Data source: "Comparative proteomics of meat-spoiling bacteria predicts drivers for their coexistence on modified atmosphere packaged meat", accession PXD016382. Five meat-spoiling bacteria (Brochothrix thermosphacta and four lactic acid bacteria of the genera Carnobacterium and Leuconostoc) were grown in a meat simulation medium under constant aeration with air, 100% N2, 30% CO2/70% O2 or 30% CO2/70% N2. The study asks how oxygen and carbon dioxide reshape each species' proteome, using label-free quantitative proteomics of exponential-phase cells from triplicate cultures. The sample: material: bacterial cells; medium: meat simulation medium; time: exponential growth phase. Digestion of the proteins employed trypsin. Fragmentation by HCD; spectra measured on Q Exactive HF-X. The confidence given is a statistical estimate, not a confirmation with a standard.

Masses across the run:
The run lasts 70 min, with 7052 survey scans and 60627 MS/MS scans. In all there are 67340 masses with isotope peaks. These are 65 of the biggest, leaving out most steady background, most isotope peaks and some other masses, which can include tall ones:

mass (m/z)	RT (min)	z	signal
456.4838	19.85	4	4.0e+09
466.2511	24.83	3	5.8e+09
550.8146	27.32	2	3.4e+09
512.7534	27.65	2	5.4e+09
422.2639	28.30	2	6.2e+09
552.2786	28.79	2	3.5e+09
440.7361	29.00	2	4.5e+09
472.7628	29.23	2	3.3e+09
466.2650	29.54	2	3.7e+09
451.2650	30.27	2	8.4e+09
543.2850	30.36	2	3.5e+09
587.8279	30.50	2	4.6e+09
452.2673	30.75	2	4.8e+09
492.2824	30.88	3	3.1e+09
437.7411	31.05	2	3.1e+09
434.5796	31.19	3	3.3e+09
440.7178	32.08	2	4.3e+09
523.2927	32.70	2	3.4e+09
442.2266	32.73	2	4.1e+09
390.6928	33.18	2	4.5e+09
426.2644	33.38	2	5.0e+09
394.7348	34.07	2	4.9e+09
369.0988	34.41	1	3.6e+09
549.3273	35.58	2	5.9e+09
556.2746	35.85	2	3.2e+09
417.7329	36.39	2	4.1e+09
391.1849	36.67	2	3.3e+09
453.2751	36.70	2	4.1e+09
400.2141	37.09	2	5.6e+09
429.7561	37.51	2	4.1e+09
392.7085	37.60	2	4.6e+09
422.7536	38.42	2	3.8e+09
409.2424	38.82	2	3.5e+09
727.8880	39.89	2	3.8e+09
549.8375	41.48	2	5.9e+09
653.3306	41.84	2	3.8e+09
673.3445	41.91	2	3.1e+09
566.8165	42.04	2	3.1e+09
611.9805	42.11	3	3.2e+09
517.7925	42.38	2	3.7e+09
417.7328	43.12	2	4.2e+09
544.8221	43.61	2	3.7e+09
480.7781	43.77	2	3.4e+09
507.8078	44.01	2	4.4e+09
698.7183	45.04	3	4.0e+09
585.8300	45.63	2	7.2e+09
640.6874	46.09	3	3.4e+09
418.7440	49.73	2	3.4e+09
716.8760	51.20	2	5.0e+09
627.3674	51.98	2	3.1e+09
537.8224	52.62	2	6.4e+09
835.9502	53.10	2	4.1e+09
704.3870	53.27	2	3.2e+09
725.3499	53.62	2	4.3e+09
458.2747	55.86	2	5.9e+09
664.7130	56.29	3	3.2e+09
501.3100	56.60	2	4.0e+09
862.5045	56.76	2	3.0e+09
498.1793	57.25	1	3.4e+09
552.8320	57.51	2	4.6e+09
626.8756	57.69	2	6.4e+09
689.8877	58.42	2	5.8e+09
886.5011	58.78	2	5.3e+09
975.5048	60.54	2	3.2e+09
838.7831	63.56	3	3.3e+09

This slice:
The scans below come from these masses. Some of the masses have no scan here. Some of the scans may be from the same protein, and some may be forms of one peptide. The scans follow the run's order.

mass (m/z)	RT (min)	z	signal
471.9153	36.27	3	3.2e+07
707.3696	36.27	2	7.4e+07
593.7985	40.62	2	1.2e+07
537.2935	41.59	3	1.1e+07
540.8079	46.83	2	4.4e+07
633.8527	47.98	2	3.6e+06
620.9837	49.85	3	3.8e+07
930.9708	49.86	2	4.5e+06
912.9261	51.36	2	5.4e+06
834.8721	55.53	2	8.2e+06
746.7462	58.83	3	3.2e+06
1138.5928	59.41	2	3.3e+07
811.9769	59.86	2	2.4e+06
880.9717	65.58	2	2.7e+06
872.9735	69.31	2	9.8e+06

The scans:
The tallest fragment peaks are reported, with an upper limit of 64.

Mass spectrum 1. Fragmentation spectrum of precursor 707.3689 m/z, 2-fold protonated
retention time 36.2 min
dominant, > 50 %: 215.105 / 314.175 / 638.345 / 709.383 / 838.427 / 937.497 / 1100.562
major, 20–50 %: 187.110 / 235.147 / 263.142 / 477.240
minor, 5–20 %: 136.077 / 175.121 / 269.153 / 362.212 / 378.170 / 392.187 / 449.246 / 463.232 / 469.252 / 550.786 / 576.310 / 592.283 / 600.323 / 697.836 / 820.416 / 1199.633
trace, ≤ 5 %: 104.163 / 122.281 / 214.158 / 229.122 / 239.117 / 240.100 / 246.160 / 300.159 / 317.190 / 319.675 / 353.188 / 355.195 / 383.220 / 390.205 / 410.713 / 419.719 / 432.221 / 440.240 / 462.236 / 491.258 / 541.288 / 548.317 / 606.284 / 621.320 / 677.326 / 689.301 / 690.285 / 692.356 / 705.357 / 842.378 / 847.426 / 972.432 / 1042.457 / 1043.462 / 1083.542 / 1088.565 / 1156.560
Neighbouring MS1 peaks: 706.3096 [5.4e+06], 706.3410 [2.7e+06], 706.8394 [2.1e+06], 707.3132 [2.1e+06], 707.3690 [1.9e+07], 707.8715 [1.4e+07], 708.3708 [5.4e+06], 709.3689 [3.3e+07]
Peptide call: DVVYVEAPTGHAR [99%]
Assigned peaks: Imm-Y = 136.077; y(1) = 175.121; a(2) = 187.110; b(2) = 215.105; int. VE = 229.122; int. VY-28 = 235.147; y(2) = 246.160; int. VY = 263.142; int. VEA = 300.159; b(3) = 314.175; y(6)^2 = 319.675; y(7)^2 = 355.195; int. VVY = 362.212; y(3) = 383.220; int. YVE = 392.187; y(8)-18^2 = 410.713; y(8)^2 = 419.719; y(4) = 440.240; a(4) = 449.246; y(9)^2 = 469.252; b(4) = 477.240; int. VYVE = 491.258; y(5) = 541.288; a(5) = 548.317; y(10)^2 = 550.786; b(5) = 576.310; y(11)^2 = 600.323; y(6)-17 = 621.320; y(6) = 638.345; y(7)-17 = 692.356; b(6) = 705.357; y(7) = 709.383; y(8)-18 = 820.416; y(8) = 838.427; y(9) = 937.497; y(10)-17 = 1083.542; y(10) = 1100.562; y(11) = 1199.633

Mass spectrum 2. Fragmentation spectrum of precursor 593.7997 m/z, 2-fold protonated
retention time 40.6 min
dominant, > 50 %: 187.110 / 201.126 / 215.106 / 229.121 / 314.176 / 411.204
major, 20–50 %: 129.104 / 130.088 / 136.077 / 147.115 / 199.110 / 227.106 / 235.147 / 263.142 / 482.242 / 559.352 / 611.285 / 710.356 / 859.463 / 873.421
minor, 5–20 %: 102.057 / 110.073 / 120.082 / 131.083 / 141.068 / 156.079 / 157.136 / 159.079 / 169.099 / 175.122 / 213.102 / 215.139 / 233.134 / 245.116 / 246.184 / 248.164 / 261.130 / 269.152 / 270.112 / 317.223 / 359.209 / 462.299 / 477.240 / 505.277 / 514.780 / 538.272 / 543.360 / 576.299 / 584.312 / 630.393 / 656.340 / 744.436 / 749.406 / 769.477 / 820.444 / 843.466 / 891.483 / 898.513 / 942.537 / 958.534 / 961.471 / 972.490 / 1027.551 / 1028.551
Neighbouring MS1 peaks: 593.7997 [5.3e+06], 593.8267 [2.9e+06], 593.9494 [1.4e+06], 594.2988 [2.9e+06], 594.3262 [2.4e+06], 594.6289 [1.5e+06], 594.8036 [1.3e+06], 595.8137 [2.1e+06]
Compared with scan 1, this peptide measures about 227.14 Da lighter. Shared peaks include scan 1's b(2), b(3) and b(4). Moved by the same mass: scan 1's y(3) to 156.079 (y(1) here), y(4) to 213.102 (y(2) here), y(6) to 411.204 (y(4) here), y(7) to 482.242 (y(5) here), y(8) to 611.285 (y(6) here).
Peptide call: DVVYVEAPTGH [99%]
Assigned peaks: Imm-E = 102.057; Imm-H = 110.073; int. TG-28 = 131.083; Imm-Y = 136.077; int. TG-18 = 141.068; y(1) = 156.079; int. TG = 159.079; int. AP = 169.099; a(2) = 187.110; int. PT = 199.110; int. VE-28 = 201.126; y(2) = 213.102; b(2) = 215.106; int. VE = 229.121; int. VY-28 = 235.147; int. VY = 263.142; b(3) = 314.176; y(4) = 411.204; b(4) = 477.240; y(5) = 482.242; y(6) = 611.285; y(7) = 710.356; y(8) = 873.421; y(9) = 972.490

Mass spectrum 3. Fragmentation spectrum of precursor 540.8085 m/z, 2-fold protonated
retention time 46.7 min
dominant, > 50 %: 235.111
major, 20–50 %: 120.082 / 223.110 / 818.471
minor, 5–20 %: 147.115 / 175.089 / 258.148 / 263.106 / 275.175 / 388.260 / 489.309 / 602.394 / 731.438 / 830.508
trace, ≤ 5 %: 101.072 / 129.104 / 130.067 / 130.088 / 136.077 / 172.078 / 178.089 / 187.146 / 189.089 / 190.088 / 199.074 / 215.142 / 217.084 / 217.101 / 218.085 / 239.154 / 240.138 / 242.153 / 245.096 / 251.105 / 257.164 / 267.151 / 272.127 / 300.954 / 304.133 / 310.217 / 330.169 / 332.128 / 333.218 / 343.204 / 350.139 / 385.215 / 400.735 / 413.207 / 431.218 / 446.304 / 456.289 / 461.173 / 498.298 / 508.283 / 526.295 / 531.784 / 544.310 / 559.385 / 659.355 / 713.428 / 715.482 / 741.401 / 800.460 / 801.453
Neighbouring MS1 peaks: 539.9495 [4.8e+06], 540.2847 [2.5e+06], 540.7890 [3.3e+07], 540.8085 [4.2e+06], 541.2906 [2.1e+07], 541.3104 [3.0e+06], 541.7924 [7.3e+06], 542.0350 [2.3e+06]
Peptide call: SYDGVLISVK [99%]
Assigned peaks: y(1)-18 = 129.104; y(1)-17 = 130.088; Imm-Y = 136.077; y(1) = 147.115; a(2) = 223.110; b(2) = 251.105; y(3) = 333.218; y(4) = 446.304; y(5) = 559.385; y(7) = 715.482; y(8) = 830.508

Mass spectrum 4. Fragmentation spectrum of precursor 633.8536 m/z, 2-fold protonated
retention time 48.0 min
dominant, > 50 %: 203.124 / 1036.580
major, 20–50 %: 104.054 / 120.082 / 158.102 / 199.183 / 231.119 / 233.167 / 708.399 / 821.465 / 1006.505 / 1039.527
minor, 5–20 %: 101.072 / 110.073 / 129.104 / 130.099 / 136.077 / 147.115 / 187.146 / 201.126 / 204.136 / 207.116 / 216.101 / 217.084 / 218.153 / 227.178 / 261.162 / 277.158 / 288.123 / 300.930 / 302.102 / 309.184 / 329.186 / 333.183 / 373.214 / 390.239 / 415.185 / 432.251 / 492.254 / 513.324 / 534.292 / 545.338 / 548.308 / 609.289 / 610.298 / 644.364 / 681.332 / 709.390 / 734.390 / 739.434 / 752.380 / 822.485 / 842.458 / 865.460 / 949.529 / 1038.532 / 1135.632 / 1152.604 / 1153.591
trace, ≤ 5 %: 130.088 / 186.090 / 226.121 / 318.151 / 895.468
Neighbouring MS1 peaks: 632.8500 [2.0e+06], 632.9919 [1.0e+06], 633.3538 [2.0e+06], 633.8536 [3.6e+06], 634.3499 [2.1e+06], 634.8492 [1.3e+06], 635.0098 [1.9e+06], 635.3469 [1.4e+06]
Peptide call: MVSQLYIVDAK [99%]
Assigned peaks: Imm-Q = 101.072; Imm-M = 104.054; y(1)-18 = 129.104; y(1)-17 = 130.088; Imm-Y = 136.077; y(1) = 147.115; y(2)-17 = 201.126; a(2) = 203.124; int. SQ = 216.101; y(2) = 218.153; b(2) = 231.119; int. LY = 277.158; b(3) = 318.151; int. SQL = 329.186; y(3) = 333.183; y(4) = 432.251; int. SQLY = 492.254; y(5) = 545.338; y(6) = 708.399; y(9) = 1036.580; y(10) = 1135.632

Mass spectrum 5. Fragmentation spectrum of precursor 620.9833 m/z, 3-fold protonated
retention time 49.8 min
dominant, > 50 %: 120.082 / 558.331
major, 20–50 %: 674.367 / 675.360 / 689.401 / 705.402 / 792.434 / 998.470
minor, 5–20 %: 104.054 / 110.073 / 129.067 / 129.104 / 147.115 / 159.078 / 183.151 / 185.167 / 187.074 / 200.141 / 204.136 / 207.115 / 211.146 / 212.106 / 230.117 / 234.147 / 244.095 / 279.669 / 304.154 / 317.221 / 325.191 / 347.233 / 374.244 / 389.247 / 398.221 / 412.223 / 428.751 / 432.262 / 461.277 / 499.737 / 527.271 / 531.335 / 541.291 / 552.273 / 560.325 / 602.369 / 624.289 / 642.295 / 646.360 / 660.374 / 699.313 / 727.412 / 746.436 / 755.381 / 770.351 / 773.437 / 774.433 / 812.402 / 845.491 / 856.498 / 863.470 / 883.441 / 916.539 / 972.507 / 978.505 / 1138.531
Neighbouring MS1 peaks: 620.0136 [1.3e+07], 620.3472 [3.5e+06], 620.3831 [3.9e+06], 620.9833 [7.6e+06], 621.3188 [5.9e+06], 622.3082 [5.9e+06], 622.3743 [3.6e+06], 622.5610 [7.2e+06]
Peptide call: LFHEDIGADASFPNLSK [99%]
Assigned peaks: Imm-H = 110.073; Imm-F = 120.082; int. GA = 129.067; y(1)-18 = 129.104; y(1) = 147.115; int. AS = 159.078; int. AD = 187.074; int. PN = 212.106; y(2) = 234.147; int. GAD = 244.095; y(5)^2 = 279.669; int. PNL = 325.191; y(3) = 347.233; b(3) = 398.221; int. PNLS = 412.223; y(4) = 461.277; b(9)^2 = 499.737; b(4) = 527.271; y(5) = 558.331; b(5)-18 = 624.289; b(5) = 642.295; y(6) = 705.402; b(6) = 755.381; y(7) = 792.434; b(7) = 812.402; y(8) = 863.470; b(8) = 883.441; y(9) = 978.505; b(9) = 998.470; b(11)-18 = 1138.531

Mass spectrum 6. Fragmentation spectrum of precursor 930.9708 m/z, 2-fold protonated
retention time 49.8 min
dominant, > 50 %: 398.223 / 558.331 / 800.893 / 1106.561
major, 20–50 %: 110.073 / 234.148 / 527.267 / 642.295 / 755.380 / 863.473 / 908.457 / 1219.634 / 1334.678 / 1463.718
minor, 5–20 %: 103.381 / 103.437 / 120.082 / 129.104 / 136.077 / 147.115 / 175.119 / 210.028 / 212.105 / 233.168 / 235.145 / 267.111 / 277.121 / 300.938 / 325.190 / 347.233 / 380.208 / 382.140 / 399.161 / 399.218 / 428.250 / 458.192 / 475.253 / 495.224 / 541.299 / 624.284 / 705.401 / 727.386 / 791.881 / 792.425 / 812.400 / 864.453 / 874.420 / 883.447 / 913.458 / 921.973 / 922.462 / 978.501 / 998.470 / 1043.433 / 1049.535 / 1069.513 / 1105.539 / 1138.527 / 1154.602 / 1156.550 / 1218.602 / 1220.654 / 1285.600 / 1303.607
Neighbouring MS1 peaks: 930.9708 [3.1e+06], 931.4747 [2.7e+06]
The same neutral mass as scan 5, at another charge and at about the same time. The peaks in common include that scan's b(9), y(1), y(2), y(3), y(5), y(6), y(8) and y(9).
Peptide call: LFHEDIGADASFPNLSK [99%]
Assigned peaks: Imm-H = 110.073; Imm-F = 120.082; y(1)-18 = 129.104; y(1) = 147.115; int. PN = 212.105; a(2) = 233.168; y(2) = 234.148; int. HE = 267.111; int. PNL = 325.190; y(3) = 347.233; b(3)-18 = 380.208; int. HED = 382.140; b(3) = 398.223; int. HEDI = 495.224; b(4) = 527.267; y(5)-17 = 541.299; y(5) = 558.331; b(5)-18 = 624.284; b(5) = 642.295; y(6) = 705.401; a(6) = 727.386; b(6) = 755.380; y(15)-18^2 = 791.881; y(15)^2 = 800.893; b(7) = 812.400; y(8) = 863.473; y(16)^2 = 874.420; b(8) = 883.447; parent-18^2 = 921.973; parent-17^2 = 922.462; y(9) = 978.501; b(9) = 998.470; y(10) = 1049.535; b(10) = 1069.513; y(11) = 1106.561; b(11)-18 = 1138.527; b(11) = 1156.550; b(12)-18 = 1285.600; b(12) = 1303.607; y(13) = 1334.678; y(14) = 1463.718

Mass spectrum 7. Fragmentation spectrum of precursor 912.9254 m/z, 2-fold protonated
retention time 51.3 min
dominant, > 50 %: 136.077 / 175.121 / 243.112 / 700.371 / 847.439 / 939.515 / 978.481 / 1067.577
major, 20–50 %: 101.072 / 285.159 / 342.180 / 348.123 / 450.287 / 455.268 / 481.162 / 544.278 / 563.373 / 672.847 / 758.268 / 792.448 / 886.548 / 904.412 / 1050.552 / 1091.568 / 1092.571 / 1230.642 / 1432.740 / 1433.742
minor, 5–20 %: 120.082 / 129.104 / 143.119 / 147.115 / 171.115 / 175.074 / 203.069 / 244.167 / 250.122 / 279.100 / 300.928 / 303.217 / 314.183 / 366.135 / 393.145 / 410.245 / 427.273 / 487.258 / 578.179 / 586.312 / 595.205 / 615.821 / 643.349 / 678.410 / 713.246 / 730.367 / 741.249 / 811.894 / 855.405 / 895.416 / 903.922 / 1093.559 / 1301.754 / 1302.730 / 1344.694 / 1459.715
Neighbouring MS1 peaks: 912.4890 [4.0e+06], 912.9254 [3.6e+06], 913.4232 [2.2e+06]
Peptide call: DSYDNYQFNDIFKR [99%]
Assigned peaks: Imm-Q = 101.072; Imm-F = 120.082; Imm-Y = 136.077; a(2) = 175.074; y(1) = 175.121; b(2) = 203.069; int. YD = 279.100; y(2) = 303.217; b(3)-18 = 348.123; b(3) = 366.135; int. YDN = 393.145; y(3) = 450.287; b(4) = 481.162; y(4) = 563.373; b(5)-17 = 578.179; b(5) = 595.205; y(9)^2 = 615.821; y(10)^2 = 672.847; y(11)^2 = 730.367; b(6)-17 = 741.249; b(6) = 758.268; y(6) = 792.448; y(12)^2 = 811.894; y(13)^2 = 855.405; parent-18^2 = 903.922; parent-17^2 = 904.412; y(7) = 939.515; y(8)-17 = 1050.552; y(8) = 1067.577; y(9) = 1230.642; y(10) = 1344.694; y(11) = 1459.715

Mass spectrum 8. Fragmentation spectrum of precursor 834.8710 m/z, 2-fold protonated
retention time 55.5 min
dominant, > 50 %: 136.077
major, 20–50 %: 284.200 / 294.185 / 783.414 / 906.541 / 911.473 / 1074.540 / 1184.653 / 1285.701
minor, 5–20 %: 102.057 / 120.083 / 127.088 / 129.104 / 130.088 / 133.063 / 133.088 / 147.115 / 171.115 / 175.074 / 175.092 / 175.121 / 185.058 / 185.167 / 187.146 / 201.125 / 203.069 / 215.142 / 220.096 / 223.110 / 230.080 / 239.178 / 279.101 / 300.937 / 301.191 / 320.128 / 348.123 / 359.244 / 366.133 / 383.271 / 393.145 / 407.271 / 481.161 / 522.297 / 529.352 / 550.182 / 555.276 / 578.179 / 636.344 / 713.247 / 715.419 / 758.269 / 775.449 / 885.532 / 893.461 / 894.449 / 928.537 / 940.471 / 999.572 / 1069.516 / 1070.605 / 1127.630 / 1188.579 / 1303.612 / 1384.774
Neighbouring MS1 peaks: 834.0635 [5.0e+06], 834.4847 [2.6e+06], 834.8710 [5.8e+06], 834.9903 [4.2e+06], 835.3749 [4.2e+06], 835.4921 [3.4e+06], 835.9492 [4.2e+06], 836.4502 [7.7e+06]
Against scan 7, this peptide measures about 156.11 Da lighter. Shared peaks include scan 7's b(2), b(3), b(4) and b(6). Moved by the same mass: scan 7's y(3) to 294.185 (y(2) here), y(4) to 407.271 (y(3) here), y(6) to 636.344 (y(5) here), y(7) to 783.414 (y(6) here), y(8) to 911.473 (y(7) here).
Peptide call: DSYDNYQFNDIFK [99%]
Assigned peaks: Imm-F = 120.083; y(1)-18 = 129.104; y(1)-17 = 130.088; Imm-Y = 136.077; y(1) = 147.115; a(2) = 175.074; b(2)-18 = 185.058; b(2) = 203.069; int. DN = 230.080; int. YD = 279.101; y(2) = 294.185; b(3)-18 = 348.123; b(3) = 366.133; int. YDN = 393.145; y(3) = 407.271; b(4) = 481.161; y(4) = 522.297; b(5)-17 = 578.179; y(5) = 636.344; b(6) = 758.269; y(6) = 783.414; y(7)-18 = 893.461; y(7)-17 = 894.449; y(7) = 911.473; y(8) = 1074.540; y(9) = 1188.579; y(10) = 1303.612

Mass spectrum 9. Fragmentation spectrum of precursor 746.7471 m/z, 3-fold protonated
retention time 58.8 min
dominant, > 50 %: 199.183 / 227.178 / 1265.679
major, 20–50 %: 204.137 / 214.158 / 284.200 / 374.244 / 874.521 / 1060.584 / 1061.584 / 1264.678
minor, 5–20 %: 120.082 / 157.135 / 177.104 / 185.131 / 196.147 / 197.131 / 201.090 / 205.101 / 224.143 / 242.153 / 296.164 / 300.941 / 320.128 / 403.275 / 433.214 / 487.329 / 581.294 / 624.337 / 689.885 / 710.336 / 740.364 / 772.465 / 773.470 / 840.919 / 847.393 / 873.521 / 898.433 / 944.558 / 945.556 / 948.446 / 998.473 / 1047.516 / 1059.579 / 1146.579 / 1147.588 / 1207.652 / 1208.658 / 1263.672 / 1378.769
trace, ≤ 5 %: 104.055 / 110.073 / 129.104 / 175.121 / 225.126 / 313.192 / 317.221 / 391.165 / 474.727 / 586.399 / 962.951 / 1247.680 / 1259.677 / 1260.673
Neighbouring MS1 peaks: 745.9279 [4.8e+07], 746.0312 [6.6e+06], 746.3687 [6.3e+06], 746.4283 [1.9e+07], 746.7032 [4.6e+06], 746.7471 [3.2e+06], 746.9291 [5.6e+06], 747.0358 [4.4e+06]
Peptide call: unassigned

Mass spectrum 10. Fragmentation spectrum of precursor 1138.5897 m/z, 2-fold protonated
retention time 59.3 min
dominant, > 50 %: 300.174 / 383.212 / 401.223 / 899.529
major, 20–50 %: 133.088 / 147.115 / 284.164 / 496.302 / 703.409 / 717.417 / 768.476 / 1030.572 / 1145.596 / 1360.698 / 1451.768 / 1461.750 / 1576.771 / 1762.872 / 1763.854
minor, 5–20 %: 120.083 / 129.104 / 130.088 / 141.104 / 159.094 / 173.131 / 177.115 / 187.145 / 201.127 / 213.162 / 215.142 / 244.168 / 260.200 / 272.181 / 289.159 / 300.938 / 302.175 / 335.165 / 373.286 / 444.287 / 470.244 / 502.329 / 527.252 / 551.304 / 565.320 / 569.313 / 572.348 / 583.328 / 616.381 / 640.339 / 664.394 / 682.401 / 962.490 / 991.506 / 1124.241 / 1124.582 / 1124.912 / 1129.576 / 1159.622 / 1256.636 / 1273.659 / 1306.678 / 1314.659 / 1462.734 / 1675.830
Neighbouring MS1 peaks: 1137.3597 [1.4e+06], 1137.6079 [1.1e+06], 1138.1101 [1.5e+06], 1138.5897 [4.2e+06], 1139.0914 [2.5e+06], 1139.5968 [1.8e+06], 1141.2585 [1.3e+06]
Peptide call: LWTISVDTSQDMPVSNEILK [99%]
Assigned peaks: y(1)-18 = 129.104; y(1)-17 = 130.088; y(1) = 147.115; Imm-W = 159.094; int. IS-28 = 173.131; int. TI-28 = 187.145; int. IS = 201.127; int. TI = 215.142; y(2) = 260.200; a(2) = 272.181; int. PVS = 284.164; b(2) = 300.174; int. TIS = 302.175; y(3) = 373.286; b(3)-18 = 383.212; b(3) = 401.223; b(4)-18 = 496.302; y(4) = 502.329; int. PVSNE = 527.252; b(5)-18 = 583.328; int. PVSNEI = 640.339; b(6)-18 = 682.401; y(6) = 703.409; y(8) = 899.529; y(9) = 1030.572; parent-18^2 = 1129.576; y(10) = 1145.596; y(11)-17 = 1256.636; y(11) = 1273.659; y(12) = 1360.698; y(13) = 1461.750; y(14) = 1576.771; y(15) = 1675.830; y(16) = 1762.872

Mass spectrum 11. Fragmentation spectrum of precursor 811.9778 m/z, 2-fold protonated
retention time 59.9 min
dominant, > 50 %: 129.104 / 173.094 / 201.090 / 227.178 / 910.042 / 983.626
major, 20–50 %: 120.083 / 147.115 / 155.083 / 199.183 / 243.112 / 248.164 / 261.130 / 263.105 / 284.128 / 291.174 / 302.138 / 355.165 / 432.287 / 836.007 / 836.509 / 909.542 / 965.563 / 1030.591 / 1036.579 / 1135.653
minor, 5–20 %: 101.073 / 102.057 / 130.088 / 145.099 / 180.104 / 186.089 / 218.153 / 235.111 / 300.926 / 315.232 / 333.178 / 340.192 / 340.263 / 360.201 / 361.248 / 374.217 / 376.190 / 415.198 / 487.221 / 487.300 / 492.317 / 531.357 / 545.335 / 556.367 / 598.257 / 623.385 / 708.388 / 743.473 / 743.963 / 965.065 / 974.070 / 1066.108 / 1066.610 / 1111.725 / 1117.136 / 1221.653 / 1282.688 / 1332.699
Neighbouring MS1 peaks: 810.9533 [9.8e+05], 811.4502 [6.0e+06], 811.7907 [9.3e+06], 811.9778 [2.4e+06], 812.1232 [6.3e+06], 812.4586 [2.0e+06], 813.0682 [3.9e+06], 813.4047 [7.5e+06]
Peptide call: LLLM[Oxidation]VSQLYIVDAK via the M+1 peak [99%]
Assigned peaks: Imm-Q = 101.073; y(1)-18 = 129.104; y(1)-17 = 130.088; y(1) = 147.115; a(2) = 199.183; y(2) = 218.153; b(2) = 227.178; y(3) = 333.178; b(3) = 340.263; b(4) = 487.300; y(5) = 545.335; y(9) = 1036.579; y(10) = 1135.653; y(11) = 1282.688

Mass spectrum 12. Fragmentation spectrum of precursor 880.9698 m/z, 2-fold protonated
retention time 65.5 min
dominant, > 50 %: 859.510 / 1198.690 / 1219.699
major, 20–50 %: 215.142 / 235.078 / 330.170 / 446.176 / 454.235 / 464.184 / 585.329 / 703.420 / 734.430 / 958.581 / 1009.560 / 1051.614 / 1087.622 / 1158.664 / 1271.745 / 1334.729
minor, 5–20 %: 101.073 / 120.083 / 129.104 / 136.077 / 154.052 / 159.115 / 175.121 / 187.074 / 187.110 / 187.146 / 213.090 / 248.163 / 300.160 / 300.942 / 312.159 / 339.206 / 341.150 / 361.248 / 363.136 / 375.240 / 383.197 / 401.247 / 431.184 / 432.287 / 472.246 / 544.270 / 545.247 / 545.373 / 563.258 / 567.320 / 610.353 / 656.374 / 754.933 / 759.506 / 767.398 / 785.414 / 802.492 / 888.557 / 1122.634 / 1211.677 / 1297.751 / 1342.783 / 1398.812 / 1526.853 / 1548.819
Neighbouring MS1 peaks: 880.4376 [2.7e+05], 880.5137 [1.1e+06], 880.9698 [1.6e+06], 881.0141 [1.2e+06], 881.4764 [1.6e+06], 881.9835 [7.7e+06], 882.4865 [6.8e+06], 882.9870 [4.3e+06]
Peptide call: SM[Oxidation]QTVFYETLIALTK [99%]
Assigned peaks: Imm-Q = 101.073; Imm-F = 120.083; y(1)-18 = 129.104; Imm-Y = 136.077; b(2) = 235.078; y(2) = 248.163; y(3) = 361.248; b(3) = 363.136; y(4) = 432.287; b(4)-18 = 446.176; b(4) = 464.184; b(5)-18 = 545.247; y(5) = 545.373; b(5) = 563.258; y(13)-18^2 = 754.933; y(7) = 759.506; y(8) = 888.557; y(9) = 1051.614; y(10) = 1198.690; y(11) = 1297.751; y(12) = 1398.812; y(13) = 1526.853

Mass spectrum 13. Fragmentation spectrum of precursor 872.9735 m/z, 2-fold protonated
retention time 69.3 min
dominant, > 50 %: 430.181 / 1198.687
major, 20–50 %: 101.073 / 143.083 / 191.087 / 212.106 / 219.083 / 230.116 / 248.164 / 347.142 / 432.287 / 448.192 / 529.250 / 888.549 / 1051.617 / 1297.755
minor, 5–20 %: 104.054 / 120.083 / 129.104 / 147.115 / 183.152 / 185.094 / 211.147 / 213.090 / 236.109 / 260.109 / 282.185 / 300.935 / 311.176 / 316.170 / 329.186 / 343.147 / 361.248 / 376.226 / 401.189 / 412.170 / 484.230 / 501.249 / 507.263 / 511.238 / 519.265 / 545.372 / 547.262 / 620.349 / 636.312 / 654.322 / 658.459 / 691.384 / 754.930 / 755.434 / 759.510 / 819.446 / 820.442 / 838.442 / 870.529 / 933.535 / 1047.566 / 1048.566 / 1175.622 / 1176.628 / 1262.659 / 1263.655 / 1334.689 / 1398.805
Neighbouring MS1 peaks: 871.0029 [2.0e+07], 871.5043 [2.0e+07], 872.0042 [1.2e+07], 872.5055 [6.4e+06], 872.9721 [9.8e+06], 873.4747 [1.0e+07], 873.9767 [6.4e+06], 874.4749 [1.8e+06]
Against scan 12, this peptide measures about 15.99 Da lighter. Shared peaks include scan 12's y(4), y(5), y(7), y(8), y(9), y(10), y(11) and y(12). Moved by the same mass: that scan's b(2) to 219.083, b(3) to 347.142, b(4) to 448.192, b(5) to 547.262.
Peptide call: SMQTVFYETLIALTK [99%]
Assigned peaks: Imm-Q = 101.073; Imm-M = 104.054; Imm-F = 120.083; y(1)-18 = 129.104; y(1) = 147.115; a(2) = 191.087; int. QT-18 = 212.106; b(2) = 219.083; int. QT = 230.116; y(2) = 248.164; int. MQ = 260.109; int. QTV-18 = 311.176; int. QTV = 329.186; b(3) = 347.142; y(3) = 361.248; b(4)-18 = 430.181; y(4) = 432.287; b(4) = 448.192; a(5) = 519.265; b(5)-18 = 529.250; y(5) = 545.372; b(5) = 547.262; y(6) = 658.459; y(13)-18^2 = 754.930; y(13)-18^2 13C = 755.434; y(7) = 759.510; y(8) = 888.549; y(9) = 1051.617; y(10) = 1198.687; y(11) = 1297.755; y(12) = 1398.805

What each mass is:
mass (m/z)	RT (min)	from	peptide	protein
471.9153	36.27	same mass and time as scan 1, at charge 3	DVVYVEAPTGHAR	ileS
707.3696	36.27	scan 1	DVVYVEAPTGHAR	ileS
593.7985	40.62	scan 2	DVVYVEAPTGH	ileS
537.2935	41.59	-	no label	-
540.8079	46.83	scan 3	SYDGVLISVK	ileS
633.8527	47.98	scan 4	MVSQLYIVDAK	ileS
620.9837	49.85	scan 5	LFHEDIGADASFPNLSK	ileS
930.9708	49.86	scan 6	LFHEDIGADASFPNLSK	ileS
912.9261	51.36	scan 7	DSYDNYQFNDIFKR	ileS
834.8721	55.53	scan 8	DSYDNYQFNDIFK	ileS
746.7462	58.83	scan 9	no label	-
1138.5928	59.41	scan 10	LWTISVDTSQDMPVSNEILK	ileS
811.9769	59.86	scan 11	LLLM[Oxidation]VSQLYIVDAK via the M+1 peak	ileS
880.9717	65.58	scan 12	SM[Oxidation]QTVFYETLIALTK	ileS
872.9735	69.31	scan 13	SMQTVFYETLIALTK	ileS

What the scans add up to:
- Scans 1, 2, 3, 4, 5, 6, 7, 8, 10, 11, 12 and 13: 10 peptides of Isoleucine--tRNA ligase (ileS, A0AB35FYW9). These scans cover residues 622-641, 696-709, 728-740, 742-756, 854-867, 874-883 and 895-911 of its 930 residues.